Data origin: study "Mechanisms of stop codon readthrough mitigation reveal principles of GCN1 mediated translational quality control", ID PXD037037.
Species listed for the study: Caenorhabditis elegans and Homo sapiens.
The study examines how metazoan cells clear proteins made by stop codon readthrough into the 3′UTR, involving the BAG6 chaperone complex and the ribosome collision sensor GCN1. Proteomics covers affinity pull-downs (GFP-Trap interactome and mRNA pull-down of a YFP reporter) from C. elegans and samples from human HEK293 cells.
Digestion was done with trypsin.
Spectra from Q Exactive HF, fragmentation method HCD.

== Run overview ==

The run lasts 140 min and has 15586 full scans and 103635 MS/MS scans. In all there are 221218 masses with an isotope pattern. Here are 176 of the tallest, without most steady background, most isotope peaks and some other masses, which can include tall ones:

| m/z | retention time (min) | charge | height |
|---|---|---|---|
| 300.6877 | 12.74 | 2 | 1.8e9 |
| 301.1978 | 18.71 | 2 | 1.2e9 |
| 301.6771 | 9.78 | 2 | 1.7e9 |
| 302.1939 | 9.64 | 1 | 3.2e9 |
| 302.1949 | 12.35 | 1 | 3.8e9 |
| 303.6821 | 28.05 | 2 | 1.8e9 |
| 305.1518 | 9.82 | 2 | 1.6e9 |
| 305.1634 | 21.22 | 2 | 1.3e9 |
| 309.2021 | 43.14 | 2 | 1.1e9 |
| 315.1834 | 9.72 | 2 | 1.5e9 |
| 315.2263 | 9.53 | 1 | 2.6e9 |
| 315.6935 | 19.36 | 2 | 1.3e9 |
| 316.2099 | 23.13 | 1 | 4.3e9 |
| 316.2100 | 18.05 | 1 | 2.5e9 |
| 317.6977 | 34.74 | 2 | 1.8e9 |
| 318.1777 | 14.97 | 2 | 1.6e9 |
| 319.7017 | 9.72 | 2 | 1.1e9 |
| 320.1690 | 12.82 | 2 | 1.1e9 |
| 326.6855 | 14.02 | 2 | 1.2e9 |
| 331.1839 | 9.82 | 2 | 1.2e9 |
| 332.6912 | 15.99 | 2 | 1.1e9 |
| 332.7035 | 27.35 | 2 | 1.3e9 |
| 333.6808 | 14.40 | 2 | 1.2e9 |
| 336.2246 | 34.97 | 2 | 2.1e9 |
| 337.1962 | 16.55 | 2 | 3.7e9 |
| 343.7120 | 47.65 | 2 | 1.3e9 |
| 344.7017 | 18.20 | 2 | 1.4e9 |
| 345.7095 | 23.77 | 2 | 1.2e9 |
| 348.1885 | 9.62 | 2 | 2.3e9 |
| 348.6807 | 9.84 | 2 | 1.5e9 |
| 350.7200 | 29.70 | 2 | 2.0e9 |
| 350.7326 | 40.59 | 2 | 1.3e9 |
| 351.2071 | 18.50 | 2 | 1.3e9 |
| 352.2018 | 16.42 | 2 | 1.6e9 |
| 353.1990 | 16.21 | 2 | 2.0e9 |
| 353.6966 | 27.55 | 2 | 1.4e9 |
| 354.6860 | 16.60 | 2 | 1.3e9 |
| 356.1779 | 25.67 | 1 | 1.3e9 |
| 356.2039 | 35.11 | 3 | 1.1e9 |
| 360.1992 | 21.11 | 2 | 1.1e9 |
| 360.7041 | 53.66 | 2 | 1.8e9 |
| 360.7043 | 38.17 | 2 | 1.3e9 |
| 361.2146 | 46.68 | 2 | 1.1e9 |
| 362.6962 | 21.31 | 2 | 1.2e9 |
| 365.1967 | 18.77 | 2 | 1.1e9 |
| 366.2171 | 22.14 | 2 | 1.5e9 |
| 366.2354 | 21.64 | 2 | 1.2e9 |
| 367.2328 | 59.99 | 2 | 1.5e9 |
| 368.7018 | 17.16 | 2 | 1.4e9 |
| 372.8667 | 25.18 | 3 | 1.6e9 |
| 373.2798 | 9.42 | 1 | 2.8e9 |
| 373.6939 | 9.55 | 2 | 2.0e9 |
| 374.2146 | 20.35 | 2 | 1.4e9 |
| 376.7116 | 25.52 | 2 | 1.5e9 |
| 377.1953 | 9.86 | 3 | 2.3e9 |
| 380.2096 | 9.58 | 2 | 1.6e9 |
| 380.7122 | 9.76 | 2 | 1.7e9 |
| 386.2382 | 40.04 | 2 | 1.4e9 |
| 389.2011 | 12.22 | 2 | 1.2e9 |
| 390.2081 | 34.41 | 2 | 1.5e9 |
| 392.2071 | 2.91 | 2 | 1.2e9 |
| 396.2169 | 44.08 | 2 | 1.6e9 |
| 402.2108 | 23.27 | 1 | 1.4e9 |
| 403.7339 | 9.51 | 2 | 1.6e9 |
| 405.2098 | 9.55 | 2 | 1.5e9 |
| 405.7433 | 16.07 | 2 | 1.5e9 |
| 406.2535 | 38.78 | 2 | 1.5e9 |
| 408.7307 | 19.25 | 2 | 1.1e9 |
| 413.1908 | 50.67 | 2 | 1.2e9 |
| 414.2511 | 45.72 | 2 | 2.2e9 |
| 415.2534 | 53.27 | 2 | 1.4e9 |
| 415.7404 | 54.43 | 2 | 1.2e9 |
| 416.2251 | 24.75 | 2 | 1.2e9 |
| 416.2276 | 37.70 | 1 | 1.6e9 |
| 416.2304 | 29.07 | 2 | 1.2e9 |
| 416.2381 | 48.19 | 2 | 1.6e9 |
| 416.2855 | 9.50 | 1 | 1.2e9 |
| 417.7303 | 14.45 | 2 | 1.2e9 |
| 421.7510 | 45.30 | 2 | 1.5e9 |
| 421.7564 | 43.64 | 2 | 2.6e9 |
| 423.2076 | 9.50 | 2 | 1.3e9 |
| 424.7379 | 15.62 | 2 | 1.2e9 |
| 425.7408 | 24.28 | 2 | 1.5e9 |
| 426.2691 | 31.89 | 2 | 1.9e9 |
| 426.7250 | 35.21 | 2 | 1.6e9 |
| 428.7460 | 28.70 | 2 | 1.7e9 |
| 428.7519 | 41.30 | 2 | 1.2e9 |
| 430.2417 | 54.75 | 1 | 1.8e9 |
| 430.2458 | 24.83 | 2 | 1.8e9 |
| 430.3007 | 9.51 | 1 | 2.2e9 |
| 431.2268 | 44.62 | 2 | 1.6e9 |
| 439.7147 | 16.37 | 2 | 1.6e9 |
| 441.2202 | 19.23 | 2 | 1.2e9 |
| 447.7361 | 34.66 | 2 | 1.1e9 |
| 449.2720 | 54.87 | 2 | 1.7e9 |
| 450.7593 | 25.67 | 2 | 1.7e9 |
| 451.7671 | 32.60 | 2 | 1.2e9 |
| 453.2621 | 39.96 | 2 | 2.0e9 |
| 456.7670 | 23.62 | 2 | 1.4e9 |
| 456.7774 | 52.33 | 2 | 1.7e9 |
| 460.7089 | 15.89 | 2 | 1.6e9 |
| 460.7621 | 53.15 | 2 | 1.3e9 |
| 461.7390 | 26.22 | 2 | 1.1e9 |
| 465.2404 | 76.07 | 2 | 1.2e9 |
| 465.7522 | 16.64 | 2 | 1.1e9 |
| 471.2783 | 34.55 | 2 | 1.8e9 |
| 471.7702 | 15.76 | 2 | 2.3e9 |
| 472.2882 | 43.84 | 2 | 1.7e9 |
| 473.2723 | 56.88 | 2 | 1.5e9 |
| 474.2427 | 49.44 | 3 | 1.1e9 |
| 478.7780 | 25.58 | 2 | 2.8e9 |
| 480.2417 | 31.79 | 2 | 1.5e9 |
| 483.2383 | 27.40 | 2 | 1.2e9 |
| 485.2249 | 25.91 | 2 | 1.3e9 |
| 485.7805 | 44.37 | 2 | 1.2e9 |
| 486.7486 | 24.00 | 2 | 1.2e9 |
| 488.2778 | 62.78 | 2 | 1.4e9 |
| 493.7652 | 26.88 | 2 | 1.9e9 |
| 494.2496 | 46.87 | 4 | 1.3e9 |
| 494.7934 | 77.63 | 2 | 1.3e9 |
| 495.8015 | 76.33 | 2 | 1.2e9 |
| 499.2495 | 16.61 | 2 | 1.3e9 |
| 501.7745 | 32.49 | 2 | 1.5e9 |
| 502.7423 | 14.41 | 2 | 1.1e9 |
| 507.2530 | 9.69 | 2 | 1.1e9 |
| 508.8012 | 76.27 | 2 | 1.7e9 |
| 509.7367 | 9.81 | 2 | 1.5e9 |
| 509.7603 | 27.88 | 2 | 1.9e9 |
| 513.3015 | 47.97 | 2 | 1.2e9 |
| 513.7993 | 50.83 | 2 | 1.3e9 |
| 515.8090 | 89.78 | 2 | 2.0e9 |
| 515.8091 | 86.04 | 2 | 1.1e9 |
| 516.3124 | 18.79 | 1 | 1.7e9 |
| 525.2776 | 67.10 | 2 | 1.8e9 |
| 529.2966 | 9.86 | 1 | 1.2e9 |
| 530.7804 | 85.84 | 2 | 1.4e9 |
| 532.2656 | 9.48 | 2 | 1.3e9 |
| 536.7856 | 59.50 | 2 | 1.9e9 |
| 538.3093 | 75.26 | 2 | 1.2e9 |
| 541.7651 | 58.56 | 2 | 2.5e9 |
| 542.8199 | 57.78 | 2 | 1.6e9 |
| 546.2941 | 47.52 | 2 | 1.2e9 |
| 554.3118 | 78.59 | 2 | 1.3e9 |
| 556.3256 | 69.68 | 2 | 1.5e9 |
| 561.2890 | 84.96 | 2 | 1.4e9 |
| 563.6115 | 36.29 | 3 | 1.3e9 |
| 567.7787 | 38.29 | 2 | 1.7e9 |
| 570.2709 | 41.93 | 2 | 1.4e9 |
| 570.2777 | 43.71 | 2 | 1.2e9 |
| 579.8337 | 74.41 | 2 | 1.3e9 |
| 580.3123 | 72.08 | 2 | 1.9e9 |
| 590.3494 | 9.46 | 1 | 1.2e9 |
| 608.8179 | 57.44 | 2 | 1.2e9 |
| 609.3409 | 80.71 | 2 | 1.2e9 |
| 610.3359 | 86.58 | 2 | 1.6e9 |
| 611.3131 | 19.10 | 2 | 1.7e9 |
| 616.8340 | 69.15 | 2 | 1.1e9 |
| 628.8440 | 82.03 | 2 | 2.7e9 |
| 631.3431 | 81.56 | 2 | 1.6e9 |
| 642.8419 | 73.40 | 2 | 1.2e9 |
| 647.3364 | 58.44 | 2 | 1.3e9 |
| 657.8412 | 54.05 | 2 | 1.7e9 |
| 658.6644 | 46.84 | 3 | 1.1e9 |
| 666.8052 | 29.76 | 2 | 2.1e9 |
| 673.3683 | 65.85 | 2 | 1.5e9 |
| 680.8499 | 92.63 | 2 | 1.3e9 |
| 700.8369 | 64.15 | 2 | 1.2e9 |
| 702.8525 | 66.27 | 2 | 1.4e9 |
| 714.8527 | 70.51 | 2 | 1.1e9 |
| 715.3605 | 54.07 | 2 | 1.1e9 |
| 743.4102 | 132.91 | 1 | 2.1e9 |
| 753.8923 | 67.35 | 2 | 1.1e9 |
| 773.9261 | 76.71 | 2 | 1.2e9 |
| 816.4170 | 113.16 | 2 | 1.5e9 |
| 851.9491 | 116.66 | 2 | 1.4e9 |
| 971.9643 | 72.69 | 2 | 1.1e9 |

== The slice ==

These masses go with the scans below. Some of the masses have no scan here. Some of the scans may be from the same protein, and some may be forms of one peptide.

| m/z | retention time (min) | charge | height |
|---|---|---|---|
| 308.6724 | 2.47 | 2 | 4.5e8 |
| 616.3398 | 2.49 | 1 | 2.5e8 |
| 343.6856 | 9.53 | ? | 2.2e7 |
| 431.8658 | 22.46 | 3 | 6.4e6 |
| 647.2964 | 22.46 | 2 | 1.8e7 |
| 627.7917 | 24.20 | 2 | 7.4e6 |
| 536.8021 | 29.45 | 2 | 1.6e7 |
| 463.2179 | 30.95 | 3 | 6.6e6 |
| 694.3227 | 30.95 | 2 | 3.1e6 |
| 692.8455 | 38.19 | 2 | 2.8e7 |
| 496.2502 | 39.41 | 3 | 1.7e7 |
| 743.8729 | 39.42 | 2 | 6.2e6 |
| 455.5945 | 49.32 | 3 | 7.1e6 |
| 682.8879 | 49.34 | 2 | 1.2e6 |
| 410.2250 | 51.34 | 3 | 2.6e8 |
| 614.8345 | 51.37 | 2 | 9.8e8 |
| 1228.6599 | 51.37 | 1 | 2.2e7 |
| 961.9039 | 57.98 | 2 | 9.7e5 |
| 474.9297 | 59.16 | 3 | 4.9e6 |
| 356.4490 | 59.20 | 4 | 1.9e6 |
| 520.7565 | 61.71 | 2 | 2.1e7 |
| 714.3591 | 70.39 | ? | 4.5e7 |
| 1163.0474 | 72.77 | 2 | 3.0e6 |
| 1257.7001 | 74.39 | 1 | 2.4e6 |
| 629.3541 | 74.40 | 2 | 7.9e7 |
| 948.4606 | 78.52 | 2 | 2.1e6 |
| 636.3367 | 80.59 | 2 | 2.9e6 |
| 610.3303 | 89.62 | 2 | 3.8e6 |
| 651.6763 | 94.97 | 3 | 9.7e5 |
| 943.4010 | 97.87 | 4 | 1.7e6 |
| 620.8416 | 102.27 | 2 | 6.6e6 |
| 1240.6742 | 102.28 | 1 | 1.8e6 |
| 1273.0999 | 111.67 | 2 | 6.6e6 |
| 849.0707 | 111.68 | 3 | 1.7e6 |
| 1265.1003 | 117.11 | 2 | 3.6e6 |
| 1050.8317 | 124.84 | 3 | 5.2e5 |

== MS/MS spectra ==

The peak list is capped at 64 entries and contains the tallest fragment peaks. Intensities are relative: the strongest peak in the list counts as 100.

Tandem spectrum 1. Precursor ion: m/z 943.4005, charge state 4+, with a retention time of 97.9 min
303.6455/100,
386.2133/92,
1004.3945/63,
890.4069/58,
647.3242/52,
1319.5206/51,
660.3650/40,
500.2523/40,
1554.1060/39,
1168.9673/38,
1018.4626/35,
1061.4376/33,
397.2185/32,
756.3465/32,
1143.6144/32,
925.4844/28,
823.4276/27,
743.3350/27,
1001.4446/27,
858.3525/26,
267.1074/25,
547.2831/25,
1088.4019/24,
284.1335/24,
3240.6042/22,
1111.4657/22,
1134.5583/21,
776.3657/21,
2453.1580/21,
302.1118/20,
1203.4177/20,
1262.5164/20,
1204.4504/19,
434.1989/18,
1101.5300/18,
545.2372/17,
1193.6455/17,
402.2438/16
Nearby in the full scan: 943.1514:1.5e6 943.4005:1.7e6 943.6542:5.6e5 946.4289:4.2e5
Best candidate: DGEGRIDDDDDERENFEITDWDLQNEFNPNR at M+2
Confidence: 90%
Other candidates: none
Source protein: Tuftelin-interacting protein 11 (TFIP11, Q9UBB9, Homo sapiens)
Annotated peaks:
y3	386.2133
b17++	1004.3945
y7	890.4069
y5	647.3242
b22++	1319.5206
y4	500.2523
b20++	1168.9673
y8	1018.4626
b7	743.3350
y8-NH3	1001.4446
b8	858.3525
b10	1088.4019
b19++	1111.4657
y6	776.3657
internal-DW	302.1118
b11	1203.4177

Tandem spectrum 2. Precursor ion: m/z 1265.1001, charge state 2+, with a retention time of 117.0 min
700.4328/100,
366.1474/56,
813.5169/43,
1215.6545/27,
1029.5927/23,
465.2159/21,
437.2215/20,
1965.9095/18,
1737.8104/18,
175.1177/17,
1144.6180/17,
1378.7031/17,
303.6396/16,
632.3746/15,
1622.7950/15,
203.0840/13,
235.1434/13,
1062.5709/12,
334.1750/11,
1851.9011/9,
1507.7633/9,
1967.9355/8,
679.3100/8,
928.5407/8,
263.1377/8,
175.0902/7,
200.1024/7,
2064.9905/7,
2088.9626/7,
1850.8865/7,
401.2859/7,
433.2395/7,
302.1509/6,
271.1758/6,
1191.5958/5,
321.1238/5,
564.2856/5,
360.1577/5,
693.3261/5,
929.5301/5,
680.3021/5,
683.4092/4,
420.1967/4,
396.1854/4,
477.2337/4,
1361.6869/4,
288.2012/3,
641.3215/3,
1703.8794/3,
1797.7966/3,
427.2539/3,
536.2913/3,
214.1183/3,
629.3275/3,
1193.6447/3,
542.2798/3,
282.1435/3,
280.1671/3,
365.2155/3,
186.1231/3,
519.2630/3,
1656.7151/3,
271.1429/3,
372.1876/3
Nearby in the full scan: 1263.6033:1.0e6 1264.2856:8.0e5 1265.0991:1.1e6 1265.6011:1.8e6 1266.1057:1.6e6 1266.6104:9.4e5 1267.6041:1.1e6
Best candidate: MAYVVDLDDEYADTDIPTTLIR
Confidence: 99%
Other candidates: none
Source protein: Protein Red (IK, Q13123, Homo sapiens)
Annotated peaks:
y6	700.4328
b3	366.1474
y7	813.5169
y11	1215.6545
y9	1029.5927
b4	465.2159
a4	437.2215
y17	1965.9095
y15	1737.8104
y1	175.1177
y10	1144.6180
y12	1378.7031
y14	1622.7950
b2	203.0840
internal-YV-CO	235.1434
internal-AYV	334.1750
y16 iso1	1851.9011
y13	1507.7633
b6	679.3100
y8	928.5407
internal-YV	263.1377
a2	175.0902
y18	2064.9905
y16	1850.8865
y3	401.2859
y2-NH3	271.1758
b5	564.2856
y6-NH3	683.4092
internal-YVVD	477.2337
y12-NH3	1361.6869
y2	288.2012
internal-VVDL	427.2539
a5	536.2913

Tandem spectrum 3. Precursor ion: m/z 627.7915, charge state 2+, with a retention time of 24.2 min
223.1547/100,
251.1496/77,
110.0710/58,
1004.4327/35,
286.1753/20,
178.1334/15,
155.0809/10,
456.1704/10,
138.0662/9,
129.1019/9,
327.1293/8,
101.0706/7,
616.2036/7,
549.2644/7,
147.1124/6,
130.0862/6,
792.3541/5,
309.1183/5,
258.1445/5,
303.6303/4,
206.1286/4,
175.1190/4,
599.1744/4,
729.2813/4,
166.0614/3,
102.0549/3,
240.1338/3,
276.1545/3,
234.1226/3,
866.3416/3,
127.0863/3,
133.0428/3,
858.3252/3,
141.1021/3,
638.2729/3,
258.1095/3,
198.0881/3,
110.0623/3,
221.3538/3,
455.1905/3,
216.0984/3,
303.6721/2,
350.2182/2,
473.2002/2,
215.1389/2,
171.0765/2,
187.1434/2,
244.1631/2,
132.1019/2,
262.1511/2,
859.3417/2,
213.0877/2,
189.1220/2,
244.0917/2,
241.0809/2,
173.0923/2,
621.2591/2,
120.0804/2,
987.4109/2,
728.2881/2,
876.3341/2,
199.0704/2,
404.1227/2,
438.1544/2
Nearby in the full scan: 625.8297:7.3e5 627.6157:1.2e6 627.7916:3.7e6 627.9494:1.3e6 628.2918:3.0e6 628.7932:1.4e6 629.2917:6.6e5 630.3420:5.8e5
Best candidate: HLPDNEC(cam)IEK
Confidence: 99%
Other candidates: none
Source protein: Arginine--tRNA ligase, cytoplasmic (RARS1, P54136, Homo sapiens)
Annotated peaks:
a2	223.1547
b2	251.1496
immonium H	110.0710
y8	1004.4327
internal-PDNE	456.1704
y1-H2O	129.1019
internal-PDN	327.1293
internal-PDNEC(cam)	616.2036
y4	549.2644
y1	147.1124
y1-NH3	130.0862
y6	792.3541
y2-H2O	258.1445
internal-PDNEC(cam)I	729.2813
immonium E	102.0549
y2	276.1545
b7	866.3416
immonium C(cam)	133.0428
internal-NE-CO	216.0984
internal-PD	213.0877
internal-NE	244.0917
y8-NH3	987.4109
internal-NEC(cam)	404.1227

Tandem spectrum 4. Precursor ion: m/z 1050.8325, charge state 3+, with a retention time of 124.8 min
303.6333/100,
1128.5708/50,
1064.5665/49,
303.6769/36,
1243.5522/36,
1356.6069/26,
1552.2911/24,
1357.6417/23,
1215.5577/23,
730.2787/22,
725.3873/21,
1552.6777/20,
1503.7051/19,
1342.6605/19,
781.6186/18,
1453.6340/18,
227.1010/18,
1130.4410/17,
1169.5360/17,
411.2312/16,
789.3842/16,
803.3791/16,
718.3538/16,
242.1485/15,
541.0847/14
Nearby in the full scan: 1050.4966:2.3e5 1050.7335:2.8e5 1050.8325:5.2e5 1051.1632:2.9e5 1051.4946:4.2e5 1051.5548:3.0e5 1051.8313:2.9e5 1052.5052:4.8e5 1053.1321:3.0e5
Best candidate: (pyro)-QRDSEMGQQSLLFQIDYPEIAEGIM(ox)PR
Confidence: 90%
Other candidates: none
Source protein: Splicing factor 3A subunit 2 (SF3A2, Q15428, Homo sapiens)
Annotated peaks:
y10	1128.5708
y10-CH4SO	1064.5665
b11	1243.5522
b12	1356.6069
b24-H2O++	1357.6417
b6	730.2787
y7-CH4SO	725.3873
b13	1503.7051
y12-CH4SO	1342.6605
b10	1130.4410
y7	789.3842
y6	718.3538

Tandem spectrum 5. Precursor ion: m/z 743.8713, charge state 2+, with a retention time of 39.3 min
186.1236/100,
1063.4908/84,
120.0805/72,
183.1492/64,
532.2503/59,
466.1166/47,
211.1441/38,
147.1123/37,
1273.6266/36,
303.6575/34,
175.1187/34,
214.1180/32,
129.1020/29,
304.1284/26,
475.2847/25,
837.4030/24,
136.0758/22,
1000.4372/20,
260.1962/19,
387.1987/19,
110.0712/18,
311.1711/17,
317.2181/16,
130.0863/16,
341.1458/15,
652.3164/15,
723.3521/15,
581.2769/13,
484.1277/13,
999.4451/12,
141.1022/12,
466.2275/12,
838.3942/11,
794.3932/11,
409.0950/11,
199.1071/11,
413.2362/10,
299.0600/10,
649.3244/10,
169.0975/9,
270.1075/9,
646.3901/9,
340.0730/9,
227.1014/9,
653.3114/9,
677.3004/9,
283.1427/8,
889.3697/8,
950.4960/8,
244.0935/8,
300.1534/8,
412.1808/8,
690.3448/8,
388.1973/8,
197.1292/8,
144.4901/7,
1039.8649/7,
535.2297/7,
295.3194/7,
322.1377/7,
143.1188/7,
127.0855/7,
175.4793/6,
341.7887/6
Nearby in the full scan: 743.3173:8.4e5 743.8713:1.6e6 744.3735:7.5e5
Best candidate: NVPLPGDAAAGHPDR
Confidence: 99%
Other candidates: none
Source protein: Melatonin-related receptor (GPR50, Q13585, Homo sapiens)
Annotated peaks:
a2	186.1236
y11	1063.4908
y11++	532.2503
y13	1273.6266
y1	175.1187
b2	214.1180
y3	387.1987
immonium H	110.0712
b3	311.1711
internal-PGDA	341.1458
y6	652.3164
y7	723.3521
y5	581.2769
y8	794.3932
internal-PGD	270.1075
internal-GDA	244.0935
internal-PGDAA	412.1808

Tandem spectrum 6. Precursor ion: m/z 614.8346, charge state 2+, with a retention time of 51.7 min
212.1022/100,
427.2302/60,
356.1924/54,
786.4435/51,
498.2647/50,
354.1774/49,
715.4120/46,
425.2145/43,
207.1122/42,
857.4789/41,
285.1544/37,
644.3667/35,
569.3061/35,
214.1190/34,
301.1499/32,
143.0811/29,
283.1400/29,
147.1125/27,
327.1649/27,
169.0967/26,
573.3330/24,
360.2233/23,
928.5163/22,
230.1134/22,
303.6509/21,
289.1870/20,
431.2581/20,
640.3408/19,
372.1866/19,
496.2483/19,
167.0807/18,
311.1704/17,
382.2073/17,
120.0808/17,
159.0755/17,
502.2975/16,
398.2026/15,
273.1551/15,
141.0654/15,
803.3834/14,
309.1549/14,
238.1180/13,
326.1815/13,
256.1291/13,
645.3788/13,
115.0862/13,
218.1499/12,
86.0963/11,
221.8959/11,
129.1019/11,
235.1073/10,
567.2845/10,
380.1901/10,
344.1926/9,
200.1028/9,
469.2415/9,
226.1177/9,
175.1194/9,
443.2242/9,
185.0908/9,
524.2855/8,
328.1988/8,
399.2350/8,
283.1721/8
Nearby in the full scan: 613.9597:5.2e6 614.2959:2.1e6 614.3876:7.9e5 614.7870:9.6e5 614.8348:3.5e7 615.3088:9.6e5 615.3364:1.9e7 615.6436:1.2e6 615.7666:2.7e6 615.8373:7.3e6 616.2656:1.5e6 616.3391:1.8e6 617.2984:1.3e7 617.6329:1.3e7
Best candidate: QTAAAAALVEQR
Confidence: 99%
Other candidates: none
Source protein: Apoptotic enhancer 1 protein (ape-1, Q9XVN3, Caenorhabditis elegans)
Annotated peaks:
b2-H2O	212.1022
y7	786.4435
b4-H2O	354.1774
y6	715.4120
b5-H2O	425.2145
y8	857.4789
internal-AAAA	285.1544
y5	644.3667
internal-AAA	214.1190
b3	301.1499
b3-H2O	283.1400
y9	928.5163
b2	230.1134
b4	372.1866
b6-H2O	496.2483
a3	273.1551
immonium L/I	86.0963
b7-H2O	567.2845
a4	344.1926
y1	175.1194
b5	443.2242

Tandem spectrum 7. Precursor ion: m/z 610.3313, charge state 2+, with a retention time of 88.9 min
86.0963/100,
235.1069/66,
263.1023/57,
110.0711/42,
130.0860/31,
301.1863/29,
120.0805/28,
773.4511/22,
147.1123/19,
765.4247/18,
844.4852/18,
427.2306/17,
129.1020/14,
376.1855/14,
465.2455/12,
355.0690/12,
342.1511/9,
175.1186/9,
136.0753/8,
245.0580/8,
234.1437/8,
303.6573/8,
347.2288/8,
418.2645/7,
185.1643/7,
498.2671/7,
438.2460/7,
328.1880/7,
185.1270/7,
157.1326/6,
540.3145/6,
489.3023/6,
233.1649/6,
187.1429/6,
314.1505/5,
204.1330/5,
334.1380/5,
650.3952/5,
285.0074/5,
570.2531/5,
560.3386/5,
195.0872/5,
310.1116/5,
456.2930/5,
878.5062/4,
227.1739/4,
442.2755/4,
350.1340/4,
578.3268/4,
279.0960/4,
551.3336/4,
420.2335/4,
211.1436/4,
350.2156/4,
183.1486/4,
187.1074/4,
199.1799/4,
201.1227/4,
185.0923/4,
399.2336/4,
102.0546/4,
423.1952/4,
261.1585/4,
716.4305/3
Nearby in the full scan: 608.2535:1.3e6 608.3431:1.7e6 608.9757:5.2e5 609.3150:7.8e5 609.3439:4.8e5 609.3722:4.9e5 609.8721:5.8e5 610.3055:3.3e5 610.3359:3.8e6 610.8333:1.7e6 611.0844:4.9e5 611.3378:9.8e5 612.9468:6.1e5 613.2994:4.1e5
Best candidate: DFLAGGVAAAISK
Confidence: 90%
Other candidates: none
Source protein: ADP/ATP translocase 2 (SLC25A5, P05141, Homo sapiens)
Annotated peaks:
immonium L/I	86.0963
a2	235.1069
b2	263.1023
y1-NH3	130.0860
immonium F	120.0805
y9	773.4511
y1	147.1123
y10	844.4852
y1-H2O	129.1020
b3	376.1855
y2	234.1437
y3	347.2288
y4	418.2645
internal-LA	185.1270
internal-LA-CO	157.1326
y5	489.3023
internal-FL-CO	233.1649
y6	560.3386
internal-IS	201.1227
internal-FL	261.1585
y8	716.4305

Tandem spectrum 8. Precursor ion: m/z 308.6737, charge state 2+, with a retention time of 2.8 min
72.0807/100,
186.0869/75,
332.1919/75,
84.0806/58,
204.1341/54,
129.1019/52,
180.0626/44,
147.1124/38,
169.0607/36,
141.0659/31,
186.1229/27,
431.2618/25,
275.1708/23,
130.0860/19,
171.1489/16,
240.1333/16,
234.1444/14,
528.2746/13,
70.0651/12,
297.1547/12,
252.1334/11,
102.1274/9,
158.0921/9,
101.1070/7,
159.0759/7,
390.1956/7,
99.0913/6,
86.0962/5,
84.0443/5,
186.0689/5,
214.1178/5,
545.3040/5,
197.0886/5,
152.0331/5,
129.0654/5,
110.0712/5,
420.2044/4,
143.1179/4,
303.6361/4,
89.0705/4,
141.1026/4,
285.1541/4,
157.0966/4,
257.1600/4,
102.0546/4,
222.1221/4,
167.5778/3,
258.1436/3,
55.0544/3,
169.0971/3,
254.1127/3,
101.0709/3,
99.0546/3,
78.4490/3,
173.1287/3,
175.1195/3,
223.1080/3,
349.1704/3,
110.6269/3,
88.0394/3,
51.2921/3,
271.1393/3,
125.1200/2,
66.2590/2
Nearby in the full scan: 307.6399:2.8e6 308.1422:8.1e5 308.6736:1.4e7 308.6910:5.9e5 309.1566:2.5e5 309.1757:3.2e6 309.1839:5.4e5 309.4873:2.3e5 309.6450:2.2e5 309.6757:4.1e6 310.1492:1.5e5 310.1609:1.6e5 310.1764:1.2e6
Best candidate: ANVGAGK
Confidence: 99%
Other candidates: none
Source protein: Small ribosomal subunit protein eS24 (RPS24, P62847, Homo sapiens)
Annotated peaks:
immonium V	72.0807
b2	186.0869
y4	332.1919
immonium K-NH3	84.0806
y2	204.1341
y1-H2O	129.1019
y1	147.1124
b2-NH3	169.0607
y2-H2O	186.1229
y5	431.2618
y3	275.1708
y1-NH3	130.0860
y6-NH3	528.2746
a2	158.0921
immonium K	101.1070
internal-NV	214.1178
y6	545.3040
internal-GA	129.0654
b3	285.1541
internal-VG	157.0966
a3	257.1600
y3-NH3	258.1436
internal-GA-CO	101.0709
internal-NVG	271.1393

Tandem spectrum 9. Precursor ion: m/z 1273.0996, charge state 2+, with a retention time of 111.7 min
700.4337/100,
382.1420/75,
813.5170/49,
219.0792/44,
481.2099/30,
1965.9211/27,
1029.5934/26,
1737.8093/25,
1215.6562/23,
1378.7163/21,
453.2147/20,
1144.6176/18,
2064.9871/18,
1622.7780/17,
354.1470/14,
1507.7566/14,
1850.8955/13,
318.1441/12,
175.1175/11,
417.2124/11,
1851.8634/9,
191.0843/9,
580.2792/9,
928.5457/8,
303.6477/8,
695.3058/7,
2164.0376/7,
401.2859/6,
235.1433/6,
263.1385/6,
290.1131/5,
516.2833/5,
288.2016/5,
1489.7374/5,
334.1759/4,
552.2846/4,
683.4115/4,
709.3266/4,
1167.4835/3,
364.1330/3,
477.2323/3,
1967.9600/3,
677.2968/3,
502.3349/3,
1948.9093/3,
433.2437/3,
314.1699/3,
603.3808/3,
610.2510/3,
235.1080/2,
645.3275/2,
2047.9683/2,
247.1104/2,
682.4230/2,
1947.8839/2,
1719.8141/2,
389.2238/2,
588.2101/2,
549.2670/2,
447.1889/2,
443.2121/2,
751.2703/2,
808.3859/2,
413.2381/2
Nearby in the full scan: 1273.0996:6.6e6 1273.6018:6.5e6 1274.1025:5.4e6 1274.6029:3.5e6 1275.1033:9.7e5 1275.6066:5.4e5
Compared with scan 2, the neutral mass is about 16.00 Da heavier. The peaks in common include that scan's y11, y12, y13, y14, y15, y16, y17 and y18. Moved by the same mass: scan 2's b2 to 219.0792, b3 to 382.1420, b4 to 481.2099, b5 to 580.2792, b6 to 695.3058.
Best candidate: M(ox)AYVVDLDDEYADTDIPTTLIR
Confidence: 99%
Other candidates: none
Source protein: Protein Red (IK, Q13123, Homo sapiens)
Annotated peaks:
y6	700.4337
b3	382.1420
y7	813.5170
b2	219.0792
b4	481.2099
y17	1965.9211
y9	1029.5934
y15	1737.8093
y11	1215.6562
y12	1378.7163
a4	453.2147
y10	1144.6176
y18	2064.9871
y14	1622.7780
a3	354.1470
y13	1507.7566
y16	1850.8955
b3-CH4SO	318.1441
y1	175.1175
b4-CH4SO	417.2124
a2	191.0843
b5	580.2792
y8	928.5457
b6	695.3058
y19	2164.0376
y3	401.2859
internal-YV-CO	235.1433
internal-YV	263.1385
b5-CH4SO	516.2833
y2	288.2016
y13-H2O	1489.7374
internal-AYV	334.1759
a5	552.2846
y6-NH3	683.4115
b10	1167.4835
b3-H2O	364.1330
internal-YVVD	477.2323
b6-H2O	677.2968
y4	502.3349
y17-NH3	1948.9093
internal-AYVV	433.2437
internal-VVD	314.1699
y5	603.3808
internal-AY	235.1080
y18-NH3	2047.9683
y6-H2O	682.4230
y15-H2O	1719.8141
internal-VDLD	443.2121
b7	808.3859
internal-IPTT	413.2381

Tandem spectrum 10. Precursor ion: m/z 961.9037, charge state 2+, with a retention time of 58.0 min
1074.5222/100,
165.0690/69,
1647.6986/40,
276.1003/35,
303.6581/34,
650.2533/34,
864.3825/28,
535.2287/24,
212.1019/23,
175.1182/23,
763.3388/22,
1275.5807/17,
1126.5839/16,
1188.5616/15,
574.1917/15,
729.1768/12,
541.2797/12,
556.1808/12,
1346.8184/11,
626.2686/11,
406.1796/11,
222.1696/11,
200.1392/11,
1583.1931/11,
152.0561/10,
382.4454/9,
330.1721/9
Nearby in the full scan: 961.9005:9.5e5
Best candidate: M(ox)QPDC(cam)SNPLTLDEC(cam)AR
Confidence: 99%
Other candidates: none
Source protein: Tuftelin-interacting protein 11 (TFIP11, Q9UBB9, Homo sapiens)
Annotated peaks:
y9	1074.5222
y14	1647.6986
b2	276.1003
y5	650.2533
y7	864.3825
y4	535.2287
b2-CH4SO	212.1019
y1	175.1182
y6	763.3388
y11	1275.5807
y10	1188.5616
internal-PDC(cam)SN	574.1917
y3	406.1796

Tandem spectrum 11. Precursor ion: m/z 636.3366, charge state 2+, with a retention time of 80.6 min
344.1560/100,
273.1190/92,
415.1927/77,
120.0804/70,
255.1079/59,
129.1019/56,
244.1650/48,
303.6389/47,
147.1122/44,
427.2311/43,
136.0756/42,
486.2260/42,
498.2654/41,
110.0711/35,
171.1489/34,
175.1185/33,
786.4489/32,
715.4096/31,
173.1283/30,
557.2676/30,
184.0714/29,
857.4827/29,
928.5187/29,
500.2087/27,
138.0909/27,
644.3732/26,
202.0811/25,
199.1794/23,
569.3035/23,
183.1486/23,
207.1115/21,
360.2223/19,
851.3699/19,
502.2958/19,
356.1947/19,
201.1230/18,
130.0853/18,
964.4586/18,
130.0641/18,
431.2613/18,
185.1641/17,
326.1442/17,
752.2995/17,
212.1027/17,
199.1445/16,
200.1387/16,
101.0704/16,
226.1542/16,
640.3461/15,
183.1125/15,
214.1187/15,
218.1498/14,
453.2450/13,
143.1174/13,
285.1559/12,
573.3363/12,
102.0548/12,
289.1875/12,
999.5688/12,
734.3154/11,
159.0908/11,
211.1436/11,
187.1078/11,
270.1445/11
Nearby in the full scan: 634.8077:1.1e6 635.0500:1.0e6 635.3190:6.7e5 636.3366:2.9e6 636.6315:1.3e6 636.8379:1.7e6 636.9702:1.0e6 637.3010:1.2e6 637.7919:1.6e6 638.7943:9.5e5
Relative to scan 6, the neutral mass is about 43.00 Da heavier. Shared peaks include that scan's y1, y5, y6, y7, y8 and y9. Shifted by that mass: scan 6's b2 to 273.1190, b3 to 344.1560, b4 to 415.1927, b5 to 486.2260.
Best candidate: (carb)-QTAAAAALVEQR
Confidence: 90%
Other candidates: none
Source protein: Apoptotic enhancer 1 protein (ape-1, Q9XVN3, Caenorhabditis elegans)
Annotated peaks:
b3	344.1560
b2	273.1190
b4	415.1927
b2-H2O	255.1079
b5	486.2260
y1	175.1185
y7	786.4489
y6	715.4096
b6	557.2676
y8	857.4827
y9	928.5187
y5	644.3732
b3-H2O	326.1442
immonium Q	101.0704
internal-AAA	214.1187
internal-AAAA	285.1559
immonium E	102.0548

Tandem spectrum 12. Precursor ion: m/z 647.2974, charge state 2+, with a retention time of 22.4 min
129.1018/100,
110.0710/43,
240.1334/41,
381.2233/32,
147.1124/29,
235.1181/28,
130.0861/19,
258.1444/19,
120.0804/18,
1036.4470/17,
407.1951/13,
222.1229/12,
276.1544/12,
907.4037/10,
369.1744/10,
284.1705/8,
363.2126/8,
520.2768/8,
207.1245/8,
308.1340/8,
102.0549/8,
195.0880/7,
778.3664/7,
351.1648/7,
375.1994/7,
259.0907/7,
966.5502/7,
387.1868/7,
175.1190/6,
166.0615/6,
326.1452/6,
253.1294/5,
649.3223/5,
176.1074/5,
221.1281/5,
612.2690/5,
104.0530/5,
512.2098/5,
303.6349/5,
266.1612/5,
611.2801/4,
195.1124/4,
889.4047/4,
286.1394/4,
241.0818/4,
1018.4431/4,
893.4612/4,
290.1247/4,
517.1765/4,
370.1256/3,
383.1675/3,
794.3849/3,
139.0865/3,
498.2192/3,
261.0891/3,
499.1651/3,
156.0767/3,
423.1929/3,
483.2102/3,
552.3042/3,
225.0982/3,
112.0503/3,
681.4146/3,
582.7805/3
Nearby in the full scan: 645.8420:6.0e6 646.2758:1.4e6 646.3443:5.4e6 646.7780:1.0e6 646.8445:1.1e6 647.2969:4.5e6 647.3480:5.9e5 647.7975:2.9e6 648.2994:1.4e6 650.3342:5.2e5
Best candidate: EKEEEELMEK
Confidence: 99%
Other candidates: none
Source protein: Protein Red (IK, Q13123, Homo sapiens)
Annotated peaks:
y1-H2O	129.1018
b2-H2O	240.1334
y1	147.1124
y1-NH3	130.0861
b2	258.1444
y8	1036.4470
y3	407.1951
y2	276.1544
y7	907.4037
b3-H2O	369.1744
y4	520.2768
a1	102.0549
y6	778.3664
b3	387.1868
y5	649.3223
immonium M	104.0530
y7-H2O	889.4047
b8	1018.4431
internal-EEEE	517.1765
b4-H2O	498.2192
y9++	582.7805

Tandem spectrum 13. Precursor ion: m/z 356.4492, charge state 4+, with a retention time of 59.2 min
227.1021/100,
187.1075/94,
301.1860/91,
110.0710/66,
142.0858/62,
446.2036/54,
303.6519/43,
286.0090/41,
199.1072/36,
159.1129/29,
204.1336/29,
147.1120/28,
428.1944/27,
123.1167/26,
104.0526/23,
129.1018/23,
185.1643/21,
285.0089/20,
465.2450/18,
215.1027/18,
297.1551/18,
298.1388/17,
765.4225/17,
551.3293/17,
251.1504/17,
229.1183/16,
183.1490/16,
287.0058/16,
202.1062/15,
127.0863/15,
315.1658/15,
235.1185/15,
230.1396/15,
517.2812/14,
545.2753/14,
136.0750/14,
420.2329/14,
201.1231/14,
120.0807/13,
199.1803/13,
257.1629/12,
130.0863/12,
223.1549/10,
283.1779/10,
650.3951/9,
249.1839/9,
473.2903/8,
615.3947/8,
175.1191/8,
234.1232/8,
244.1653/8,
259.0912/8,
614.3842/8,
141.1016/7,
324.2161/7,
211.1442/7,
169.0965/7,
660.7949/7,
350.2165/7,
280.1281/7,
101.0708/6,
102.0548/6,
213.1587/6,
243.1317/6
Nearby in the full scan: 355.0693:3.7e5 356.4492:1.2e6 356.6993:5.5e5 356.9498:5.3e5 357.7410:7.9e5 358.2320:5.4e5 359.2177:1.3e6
Best candidate: K(cm)QMVIDVLHPGK
Confidence: 75%
Other candidates: something unlisted - 25%
Source protein: Small ribosomal subunit protein eS24 (RPS24, P62847, Homo sapiens), if the peptide is right
Annotated peaks:
y2-NH3	187.1075
y3	301.1860
immonium H	110.0710
b3	446.2036
a1	159.1129
y2	204.1336
y1	147.1120
b3-H2O	428.1944
immonium M	104.0526
y1-H2O	129.1018
internal-VI-CO	185.1643
internal-DVLH	465.2450
internal-DV	215.1027
b2-H2O	297.1551
b2-NH3	298.1388
y7	765.4225
y5	551.3293
internal-LH	251.1504
internal-ID	229.1183
b2	315.1658
internal-HP	235.1185
a4	517.2812
b4	545.2753
y4-H2O	420.2329
internal-ID-CO	201.1231
y1-NH3	130.0863
internal-LH-CO	223.1549
y3-H2O	283.1779
y6	650.3951
internal-VLH	350.2165
immonium Q	101.0708
internal-VI	213.1587

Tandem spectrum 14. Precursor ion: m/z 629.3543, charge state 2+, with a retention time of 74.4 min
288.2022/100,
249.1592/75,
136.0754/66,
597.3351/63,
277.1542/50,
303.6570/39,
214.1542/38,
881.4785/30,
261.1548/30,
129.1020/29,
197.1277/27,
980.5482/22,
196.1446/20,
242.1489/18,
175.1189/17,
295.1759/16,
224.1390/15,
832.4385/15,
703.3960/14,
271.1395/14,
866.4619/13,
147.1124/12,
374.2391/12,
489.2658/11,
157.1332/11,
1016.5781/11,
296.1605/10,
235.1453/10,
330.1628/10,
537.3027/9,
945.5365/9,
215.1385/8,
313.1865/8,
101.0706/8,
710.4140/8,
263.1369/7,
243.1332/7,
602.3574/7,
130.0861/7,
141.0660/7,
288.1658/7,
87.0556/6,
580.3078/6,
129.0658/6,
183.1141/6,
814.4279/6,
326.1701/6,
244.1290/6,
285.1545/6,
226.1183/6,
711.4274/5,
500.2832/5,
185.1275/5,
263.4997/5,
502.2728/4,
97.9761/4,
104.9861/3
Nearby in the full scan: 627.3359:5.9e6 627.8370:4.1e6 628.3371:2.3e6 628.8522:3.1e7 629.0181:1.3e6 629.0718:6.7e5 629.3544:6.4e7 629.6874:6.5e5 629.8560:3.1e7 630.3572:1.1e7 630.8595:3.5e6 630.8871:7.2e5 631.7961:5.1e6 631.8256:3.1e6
Best candidate: QLALETIDINK
Confidence: 99%
Other candidates: none
Source protein: Splicing factor 3A subunit 2 (SF3A2, Q15428, Homo sapiens)
Annotated peaks:
a2	214.1542
y2	261.1548
y1-H2O	129.1020
b2	242.1489
b3-H2O	295.1759
b2-H2O	224.1390
y7	832.4385
y6	703.3960
b8-H2O	866.4619
y1	147.1124
y3	374.2391
y4	489.2658
b3-NH3	296.1605
internal-TID	330.1628
b5-H2O	537.3027
b3	313.1865
a1	101.0706
y1-NH3	130.0861
immonium N	87.0556
y7-H2O	814.4279
y2-NH3	244.1290
Likely interfering peptide: IYVGNLPPDIR, 2+, precursor 628.85. Ions: y1 175.1189, b2 277.1542, y2 288.2022, y4 500.2832, y5 597.3351, y6 710.4140, y8 881.4785, y9 980.5482

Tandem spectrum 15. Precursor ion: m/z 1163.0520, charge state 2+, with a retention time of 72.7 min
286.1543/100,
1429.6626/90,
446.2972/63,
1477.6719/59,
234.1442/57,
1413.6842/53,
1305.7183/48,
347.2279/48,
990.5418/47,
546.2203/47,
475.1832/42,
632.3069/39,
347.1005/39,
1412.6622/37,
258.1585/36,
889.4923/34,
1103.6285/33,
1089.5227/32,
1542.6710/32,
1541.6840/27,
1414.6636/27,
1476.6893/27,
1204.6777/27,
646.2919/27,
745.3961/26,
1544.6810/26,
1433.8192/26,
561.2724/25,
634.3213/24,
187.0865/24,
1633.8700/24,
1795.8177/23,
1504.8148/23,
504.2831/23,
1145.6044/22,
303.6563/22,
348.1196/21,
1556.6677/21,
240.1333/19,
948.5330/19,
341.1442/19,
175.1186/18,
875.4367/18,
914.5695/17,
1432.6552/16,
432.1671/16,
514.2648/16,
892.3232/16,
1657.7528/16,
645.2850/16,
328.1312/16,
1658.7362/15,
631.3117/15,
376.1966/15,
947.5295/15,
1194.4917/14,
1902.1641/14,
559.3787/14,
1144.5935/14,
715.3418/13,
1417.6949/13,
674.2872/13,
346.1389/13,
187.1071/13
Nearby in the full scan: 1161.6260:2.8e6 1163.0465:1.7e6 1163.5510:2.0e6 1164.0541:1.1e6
Best candidate: ADC(cam)PTM(ox)EAQTTLTTNDIVISK
Confidence: 99%
Other candidates: none
Source protein: Protein Red (IK, Q13123, Homo sapiens)
Annotated peaks:
y4	446.2972
y2	234.1442
y12	1305.7183
y3	347.2279
y9	990.5418
internal-PTM(ox)EA	546.2203
internal-PTM(ox)E	475.1832
b3	347.1005
y8	889.4923
y10	1103.6285
y11	1204.6777
y15	1633.8700
y14	1504.8148
internal-M(ox)EA	348.1196
b8	892.3232
y5	559.3787

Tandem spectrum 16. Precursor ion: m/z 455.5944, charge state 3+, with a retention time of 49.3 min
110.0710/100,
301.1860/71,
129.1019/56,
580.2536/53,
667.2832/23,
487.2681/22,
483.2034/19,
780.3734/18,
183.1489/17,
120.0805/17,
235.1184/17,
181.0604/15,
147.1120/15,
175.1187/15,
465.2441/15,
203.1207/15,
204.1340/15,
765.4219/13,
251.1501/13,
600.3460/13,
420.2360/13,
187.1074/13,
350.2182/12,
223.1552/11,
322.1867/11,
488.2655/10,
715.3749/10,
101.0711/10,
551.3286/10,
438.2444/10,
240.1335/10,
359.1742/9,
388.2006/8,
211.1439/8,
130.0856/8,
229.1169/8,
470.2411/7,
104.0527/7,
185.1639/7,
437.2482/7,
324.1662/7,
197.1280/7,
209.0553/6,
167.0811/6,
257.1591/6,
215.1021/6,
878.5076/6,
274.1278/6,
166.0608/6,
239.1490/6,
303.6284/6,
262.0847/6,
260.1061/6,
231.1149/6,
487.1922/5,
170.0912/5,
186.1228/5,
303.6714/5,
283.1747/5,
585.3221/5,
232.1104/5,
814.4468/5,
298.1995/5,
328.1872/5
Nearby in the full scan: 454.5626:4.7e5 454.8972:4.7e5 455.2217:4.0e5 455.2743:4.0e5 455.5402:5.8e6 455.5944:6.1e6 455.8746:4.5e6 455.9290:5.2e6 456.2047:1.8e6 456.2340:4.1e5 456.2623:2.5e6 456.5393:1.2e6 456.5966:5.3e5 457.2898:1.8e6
Best candidate: KQMVIDVLHPGK
Confidence: 99%
Other candidates: none
Source protein: Small ribosomal subunit protein eS24 (RPS24, P62847, Homo sapiens)
Annotated peaks:
immonium H	110.0710
y3	301.1860
y1-H2O	129.1019
b4	487.2681
b2-H2O++	120.0805
internal-HP	235.1184
y1	147.1120
internal-DVLH	465.2441
internal-MV-CO	203.1207
y2	204.1340
y7	765.4219
internal-LH	251.1501
b5	600.3460
y4-H2O	420.2360
y2-NH3	187.1074
internal-VLH	350.2182
internal-LH-CO	223.1552
b6	715.3749
immonium Q	101.0711
y5	551.3286
y4	438.2444
b2-NH3	240.1335
internal-QMV	359.1742
b3	388.2006
y1-NH3	130.0856
internal-ID	229.1169
b4-NH3	470.2411
immonium M	104.0527
b2	257.1591
internal-DV	215.1021
y8	878.5076
b2-H2O	239.1490
internal-QM	260.1061
internal-MV	231.1149
y2-H2O	186.1228
y3-H2O	283.1747
internal-QM-CO	232.1104
b7	814.4468
internal-VID	328.1872

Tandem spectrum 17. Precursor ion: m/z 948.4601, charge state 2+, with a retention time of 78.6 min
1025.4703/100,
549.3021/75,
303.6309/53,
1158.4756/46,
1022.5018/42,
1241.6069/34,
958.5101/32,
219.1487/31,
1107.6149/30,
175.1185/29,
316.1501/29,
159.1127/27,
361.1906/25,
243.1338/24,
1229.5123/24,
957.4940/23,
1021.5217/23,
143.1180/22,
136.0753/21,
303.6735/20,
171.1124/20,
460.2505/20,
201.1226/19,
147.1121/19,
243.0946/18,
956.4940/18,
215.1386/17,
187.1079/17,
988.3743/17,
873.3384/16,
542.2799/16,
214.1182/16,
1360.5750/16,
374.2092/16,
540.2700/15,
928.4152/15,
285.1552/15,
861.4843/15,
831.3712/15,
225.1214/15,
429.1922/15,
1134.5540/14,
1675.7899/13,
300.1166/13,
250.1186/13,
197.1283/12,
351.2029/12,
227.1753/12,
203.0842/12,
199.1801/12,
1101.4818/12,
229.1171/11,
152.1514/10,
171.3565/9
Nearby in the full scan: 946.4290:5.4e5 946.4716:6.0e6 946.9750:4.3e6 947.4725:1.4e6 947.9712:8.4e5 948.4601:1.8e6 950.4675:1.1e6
Best candidate: ELADITLDPPPN(deam)C(cam)SAGPK
Confidence: 60%
Other candidates: something unlisted - 40%
Source protein: Ubiquitin-conjugating enzyme E2 E1 (UBE2E1, P51965, Homo sapiens), if the peptide is right
Annotated peaks:
y10	1025.4703
b2	243.1338
y1	147.1121
a2	215.1386
b5	542.2799
y9	928.4152
y8	831.3712
b2-H2O	225.1214
b4	429.1922

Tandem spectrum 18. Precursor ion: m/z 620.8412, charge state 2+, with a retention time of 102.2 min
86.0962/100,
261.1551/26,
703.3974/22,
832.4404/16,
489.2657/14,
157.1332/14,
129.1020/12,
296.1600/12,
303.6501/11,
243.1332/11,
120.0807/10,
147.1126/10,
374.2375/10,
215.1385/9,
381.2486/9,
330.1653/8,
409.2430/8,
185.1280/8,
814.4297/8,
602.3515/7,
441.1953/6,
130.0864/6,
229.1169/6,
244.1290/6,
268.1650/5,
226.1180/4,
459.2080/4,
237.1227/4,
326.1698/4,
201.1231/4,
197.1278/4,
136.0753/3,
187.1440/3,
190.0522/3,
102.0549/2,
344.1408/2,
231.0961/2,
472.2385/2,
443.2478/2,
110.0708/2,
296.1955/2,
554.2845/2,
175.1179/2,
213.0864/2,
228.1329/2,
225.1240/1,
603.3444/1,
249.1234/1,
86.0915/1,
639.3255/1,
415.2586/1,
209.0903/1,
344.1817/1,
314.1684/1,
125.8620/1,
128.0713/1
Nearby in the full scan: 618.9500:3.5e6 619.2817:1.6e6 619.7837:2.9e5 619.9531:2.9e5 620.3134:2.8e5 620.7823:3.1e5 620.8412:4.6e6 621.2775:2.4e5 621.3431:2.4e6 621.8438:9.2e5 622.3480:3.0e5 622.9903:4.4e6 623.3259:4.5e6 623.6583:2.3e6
Compared with scan 14, the neutral mass is about 17.03 Da lighter. Shared peaks include scan 14's y1, y2, y3, y4, y6 and y7. Moved by the same mass: scan 14's b2 to 225.1240, b3 to 296.1600.
Best candidate: (pyro)-QLALETIDINK
Confidence: 99%
Other candidates: none
Source protein: Splicing factor 3A subunit 2 (SF3A2, Q15428, Homo sapiens)
Annotated peaks:
immonium L/I	86.0962
y2	261.1551
y6	703.3974
y7	832.4404
y4	489.2657
internal-LA-CO	157.1332
y1-H2O	129.1020
b3	296.1600
internal-LE	243.1332
y1	147.1126
y3	374.2375
internal-TI	215.1385
a4	381.2486
internal-TID	330.1653
b4	409.2430
internal-LA	185.1280
y7-H2O	814.4297
y5	602.3515
y1-NH3	130.0864
internal-ID	229.1169
y2-NH3	244.1290
a3	268.1650
internal-ETID	459.2080
internal-LET-H2O	326.1698
internal-ID-CO	201.1231
a2	197.1278
internal-TI-CO	187.1440
immonium E	102.0549
internal-ET	231.0961
y4-NH3	472.2385
internal-TIDI	443.2478
internal-ET-H2O	213.0864
internal-IN	228.1329
b2	225.1240
internal-LET	344.1817
internal-ALE	314.1684

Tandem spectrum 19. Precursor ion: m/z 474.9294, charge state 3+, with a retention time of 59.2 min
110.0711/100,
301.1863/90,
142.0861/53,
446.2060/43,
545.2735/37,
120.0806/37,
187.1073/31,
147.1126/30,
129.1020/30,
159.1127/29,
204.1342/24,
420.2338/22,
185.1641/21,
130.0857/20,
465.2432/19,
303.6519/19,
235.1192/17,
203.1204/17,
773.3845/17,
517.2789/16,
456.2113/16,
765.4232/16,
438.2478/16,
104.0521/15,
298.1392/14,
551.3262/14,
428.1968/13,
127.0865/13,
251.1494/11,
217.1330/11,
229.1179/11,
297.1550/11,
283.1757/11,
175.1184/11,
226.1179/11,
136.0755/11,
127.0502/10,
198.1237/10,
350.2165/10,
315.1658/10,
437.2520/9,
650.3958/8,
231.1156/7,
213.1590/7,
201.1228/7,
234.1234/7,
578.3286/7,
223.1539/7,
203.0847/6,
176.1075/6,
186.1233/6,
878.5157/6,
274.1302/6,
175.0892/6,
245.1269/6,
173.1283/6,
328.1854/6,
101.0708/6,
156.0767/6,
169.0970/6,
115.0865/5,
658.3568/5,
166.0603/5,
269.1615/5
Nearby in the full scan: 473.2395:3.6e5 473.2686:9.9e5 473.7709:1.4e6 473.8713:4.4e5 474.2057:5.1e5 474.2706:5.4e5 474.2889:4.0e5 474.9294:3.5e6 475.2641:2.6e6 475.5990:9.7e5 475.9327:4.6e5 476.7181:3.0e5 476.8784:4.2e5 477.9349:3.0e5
Against scan 16, this peptide measures about 58.00 Da heavier. The peaks in common include that scan's y1, y2, y3, y4, y5, y7 and y8. Shifted by that mass: that scan's b2 to 315.1658, b3 to 446.2060, b4 to 545.2735, b5 to 658.3568, b6 to 773.3845.
Best candidate: K(cm)QMVIDVLHPGK
Confidence: 75%
Other candidates: something unlisted - 25%
Source protein: Small ribosomal subunit protein eS24 (RPS24, P62847, Homo sapiens), if the peptide is right
Annotated peaks:
immonium H	110.0711
y3	301.1863
b3	446.2060
b4	545.2735
y2-NH3	187.1073
y1	147.1126
y1-H2O	129.1020
a1	159.1127
y2	204.1342
y4-H2O	420.2338
internal-VI-CO	185.1641
y1-NH3	130.0857
internal-DVLH	465.2432
internal-HP	235.1192
internal-MV-CO	203.1204
b6	773.3845
a4	517.2789
y7	765.4232
y4	438.2478
immonium M	104.0521
b2-NH3	298.1392
y5	551.3262
b3-H2O	428.1968
internal-LH	251.1494
internal-ID	229.1179
b2-H2O	297.1550
y3-H2O	283.1757
internal-VLH	350.2165
b2	315.1658
y6	650.3958
internal-MV	231.1156
internal-VI	213.1590
internal-ID-CO	201.1228
internal-LH-CO	223.1539
y2-H2O	186.1233
y8	878.5157
internal-VID	328.1854
immonium Q	101.0708
b5	658.3568

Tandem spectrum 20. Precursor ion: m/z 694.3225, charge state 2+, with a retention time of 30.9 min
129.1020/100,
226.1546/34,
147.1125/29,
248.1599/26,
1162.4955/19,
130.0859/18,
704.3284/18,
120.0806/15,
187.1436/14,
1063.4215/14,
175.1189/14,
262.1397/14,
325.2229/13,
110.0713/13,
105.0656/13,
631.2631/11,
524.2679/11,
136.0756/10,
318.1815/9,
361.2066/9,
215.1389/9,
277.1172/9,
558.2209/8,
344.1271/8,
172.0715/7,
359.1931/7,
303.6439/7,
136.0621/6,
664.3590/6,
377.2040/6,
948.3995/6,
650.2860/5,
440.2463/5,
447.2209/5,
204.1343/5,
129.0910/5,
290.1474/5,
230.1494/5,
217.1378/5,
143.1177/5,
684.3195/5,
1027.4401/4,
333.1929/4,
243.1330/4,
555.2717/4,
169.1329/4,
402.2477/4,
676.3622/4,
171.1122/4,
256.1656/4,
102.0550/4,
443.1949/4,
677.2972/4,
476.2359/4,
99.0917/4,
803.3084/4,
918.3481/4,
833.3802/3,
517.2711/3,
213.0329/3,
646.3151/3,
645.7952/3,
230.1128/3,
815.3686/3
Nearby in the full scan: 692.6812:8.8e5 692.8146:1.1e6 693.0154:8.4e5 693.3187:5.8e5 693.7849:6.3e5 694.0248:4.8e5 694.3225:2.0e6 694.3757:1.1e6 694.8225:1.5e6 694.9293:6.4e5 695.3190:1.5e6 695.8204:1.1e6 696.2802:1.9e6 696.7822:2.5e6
Best candidate: PKVDDEPMDVDK
Confidence: 99%
Other candidates: none
Source protein: Protein Red (IK, Q13123, Homo sapiens)
Annotated peaks:
y1-H2O	129.1020
b2	226.1546
y1	147.1125
y10	1162.4955
y1-NH3	130.0859
y6	704.3284
y9	1063.4215
y2	262.1397
b3	325.2229
y3	361.2066
internal-PMDVD	558.2209
internal-PMD	344.1271
y8	948.3995
b4	440.2463
b6	684.3195
b9	1027.4401
b5	555.2717
immonium E	102.0550
internal-PMDV	443.1949
y4	476.2359
y7	833.3802
y11++	645.7952
y7-H2O	815.3686

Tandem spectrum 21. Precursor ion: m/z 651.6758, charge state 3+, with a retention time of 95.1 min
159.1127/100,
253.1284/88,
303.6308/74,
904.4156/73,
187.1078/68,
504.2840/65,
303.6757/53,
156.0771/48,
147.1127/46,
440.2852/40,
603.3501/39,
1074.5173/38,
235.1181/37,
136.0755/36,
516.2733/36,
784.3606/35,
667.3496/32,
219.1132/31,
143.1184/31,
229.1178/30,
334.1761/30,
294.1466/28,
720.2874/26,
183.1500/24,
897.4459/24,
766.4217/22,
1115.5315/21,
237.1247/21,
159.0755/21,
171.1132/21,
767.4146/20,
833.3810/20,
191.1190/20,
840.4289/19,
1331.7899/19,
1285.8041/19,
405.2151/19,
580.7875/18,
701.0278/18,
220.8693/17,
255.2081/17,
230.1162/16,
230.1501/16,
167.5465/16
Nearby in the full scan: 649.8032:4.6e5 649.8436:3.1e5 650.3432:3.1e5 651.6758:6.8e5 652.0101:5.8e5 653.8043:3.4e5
Best candidate: M(ox)SDRVDLAVAIVYPLM(ox)K
Confidence: 99%
Other candidates: none
Source protein: Tuftelin-interacting protein 11 (TFIP11, Q9UBB9, Homo sapiens)
Annotated peaks:
b8	904.4156
y4	504.2840
y1	147.1127
y4-CH4SO	440.2852
y5-CH4SO	603.3501
b10	1074.5173
immonium Y	136.0755
y5	667.3496
y5++	334.1761
y2	294.1466
b6	720.2874
y6	766.4217
b7	833.3810
y2-CH4SO	230.1501

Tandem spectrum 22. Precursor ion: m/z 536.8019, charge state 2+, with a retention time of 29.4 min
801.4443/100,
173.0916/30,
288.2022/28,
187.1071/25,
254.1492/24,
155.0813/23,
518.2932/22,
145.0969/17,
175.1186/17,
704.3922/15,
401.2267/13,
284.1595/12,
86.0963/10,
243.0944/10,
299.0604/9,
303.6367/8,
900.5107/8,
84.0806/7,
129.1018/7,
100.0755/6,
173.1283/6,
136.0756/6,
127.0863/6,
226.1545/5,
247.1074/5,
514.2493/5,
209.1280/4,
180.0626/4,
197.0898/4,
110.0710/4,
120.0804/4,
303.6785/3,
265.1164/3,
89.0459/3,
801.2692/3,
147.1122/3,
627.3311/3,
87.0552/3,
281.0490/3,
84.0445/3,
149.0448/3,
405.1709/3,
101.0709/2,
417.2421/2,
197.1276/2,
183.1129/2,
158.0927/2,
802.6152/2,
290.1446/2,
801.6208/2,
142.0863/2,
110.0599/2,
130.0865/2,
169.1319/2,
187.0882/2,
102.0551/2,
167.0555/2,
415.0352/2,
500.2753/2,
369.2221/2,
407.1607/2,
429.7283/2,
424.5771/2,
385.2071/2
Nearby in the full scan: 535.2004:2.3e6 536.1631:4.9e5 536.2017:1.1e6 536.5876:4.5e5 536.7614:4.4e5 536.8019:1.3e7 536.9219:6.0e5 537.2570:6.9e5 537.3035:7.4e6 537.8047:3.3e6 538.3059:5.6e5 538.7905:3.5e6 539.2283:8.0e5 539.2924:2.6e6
Best candidate: ATVPK(cm)TEIR
Confidence: 75%
Other candidates: something unlisted - 25%
Source protein: Small ribosomal subunit protein eS24 (RPS24, P62847, Homo sapiens), if the peptide is right
Annotated peaks:
y6	801.4443
b2	173.0916
y2	288.2022
b3-H2O	254.1492
b2-H2O	155.0813
y4	518.2932
a2	145.0969
y1	175.1186
y5	704.3922
y6++	401.2267
internal-PK(cm)	284.1595
immonium L/I	86.0963
y7	900.5107
internal-PK(cm)TE	514.2493
internal-PK(cm)TEI	627.3311
immonium E-H2O	84.0445
y3	417.2421
internal-VP	197.1276
y1-NH3	158.0927
internal-VP-CO	169.1319
immonium E	102.0551
internal-PK(cm)T	385.2071

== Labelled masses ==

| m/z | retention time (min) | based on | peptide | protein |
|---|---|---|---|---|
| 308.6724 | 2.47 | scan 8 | ANVGAGK | RPS24 |
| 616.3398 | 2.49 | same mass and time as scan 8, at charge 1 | ANVGAGK | RPS24 |
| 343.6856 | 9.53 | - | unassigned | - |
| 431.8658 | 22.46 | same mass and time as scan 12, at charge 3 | EKEEEELMEK | IK |
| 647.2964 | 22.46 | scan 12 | EKEEEELMEK | IK |
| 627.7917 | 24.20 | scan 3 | HLPDNEC(cam)IEK | RARS1 |
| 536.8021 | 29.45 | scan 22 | ATVPK(cm)TEIR (uncertain) | RPS24, if the peptide is right |
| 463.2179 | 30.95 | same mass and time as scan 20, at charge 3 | PKVDDEPMDVDK | IK |
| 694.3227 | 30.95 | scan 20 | PKVDDEPMDVDK | IK |
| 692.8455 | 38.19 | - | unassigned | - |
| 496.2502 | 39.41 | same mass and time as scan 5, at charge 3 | NVPLPGDAAAGHPDR | GPR50 |
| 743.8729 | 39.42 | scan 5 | NVPLPGDAAAGHPDR | GPR50 |
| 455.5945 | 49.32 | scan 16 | KQMVIDVLHPGK | RPS24 |
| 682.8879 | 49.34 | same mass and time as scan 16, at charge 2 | KQMVIDVLHPGK | RPS24 |
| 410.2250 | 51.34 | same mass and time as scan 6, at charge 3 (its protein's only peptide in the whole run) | QTAAAAALVEQR | ape-1 (rests on one peptide) |
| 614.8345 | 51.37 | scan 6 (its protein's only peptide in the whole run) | QTAAAAALVEQR | ape-1 (rests on one peptide) |
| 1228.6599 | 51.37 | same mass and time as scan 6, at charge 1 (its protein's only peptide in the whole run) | QTAAAAALVEQR | ape-1 (rests on one peptide) |
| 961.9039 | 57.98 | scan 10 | M(ox)QPDC(cam)SNPLTLDEC(cam)AR | TFIP11 |
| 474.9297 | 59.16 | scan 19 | K(cm)QMVIDVLHPGK (uncertain) | RPS24, if the peptide is right |
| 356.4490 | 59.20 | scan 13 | K(cm)QMVIDVLHPGK (uncertain) | RPS24, if the peptide is right |
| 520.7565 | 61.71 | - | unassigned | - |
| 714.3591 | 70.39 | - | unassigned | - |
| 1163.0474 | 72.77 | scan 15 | ADC(cam)PTM(ox)EAQTTLTTNDIVISK | IK |
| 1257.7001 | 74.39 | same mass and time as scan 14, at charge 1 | QLALETIDINK | SF3A2 |
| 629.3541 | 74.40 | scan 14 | QLALETIDINK | SF3A2 |
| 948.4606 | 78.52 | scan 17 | ELADITLDPPPN(deam)C(cam)SAGPK (uncertain) | UBE2E1, if the peptide is right |
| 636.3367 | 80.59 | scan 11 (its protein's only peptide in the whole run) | (carb)-QTAAAAALVEQR | ape-1 (rests on one peptide) |
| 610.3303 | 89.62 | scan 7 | DFLAGGVAAAISK | SLC25A5 |
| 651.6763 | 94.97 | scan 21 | M(ox)SDRVDLAVAIVYPLM(ox)K | TFIP11 |
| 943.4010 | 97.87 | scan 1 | DGEGRIDDDDDERENFEITDWDLQNEFNPNR at M+2 | TFIP11 |
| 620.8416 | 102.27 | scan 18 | (pyro)-QLALETIDINK | SF3A2 |
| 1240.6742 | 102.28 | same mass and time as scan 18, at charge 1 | (pyro)-QLALETIDINK | SF3A2 |
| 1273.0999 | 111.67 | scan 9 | M(ox)AYVVDLDDEYADTDIPTTLIR | IK |
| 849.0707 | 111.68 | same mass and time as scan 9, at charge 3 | M(ox)AYVVDLDDEYADTDIPTTLIR | IK |
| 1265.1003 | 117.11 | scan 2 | MAYVVDLDDEYADTDIPTTLIR | IK |
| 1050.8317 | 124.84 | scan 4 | (pyro)-QRDSEMGQQSLLFQIDYPEIAEGIM(ox)PR | SF3A2 |

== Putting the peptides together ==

- Scans 1, 10 and 21: 3 peptides of Tuftelin-interacting protein 11 (TFIP11, Q9UBB9, Homo sapiens). These scans cover residues 9-39, 387-402 and 417-433 of its 837 residues.
- Scans 2, 9, 12, 15 and 20: 4 peptides of Protein Red (IK, Q13123, Homo sapiens). These scans cover residues 182-191, 237-258, 261-281 and 387-398 of its 557 residues.
- Scans 4, 14 and 18: 2 peptides of Splicing factor 3A subunit 2 (SF3A2, Q15428, Homo sapiens). These scans cover residues 32-42 and 122-148 of its 464 residues.
- Scans 8 and 16: 2 peptides of Small ribosomal subunit protein eS24 (RPS24, P62847, Homo sapiens). These scans cover residues 21-32 and 123-129 of its 133 residues. Scans 13, 19 and 22 may belong here too.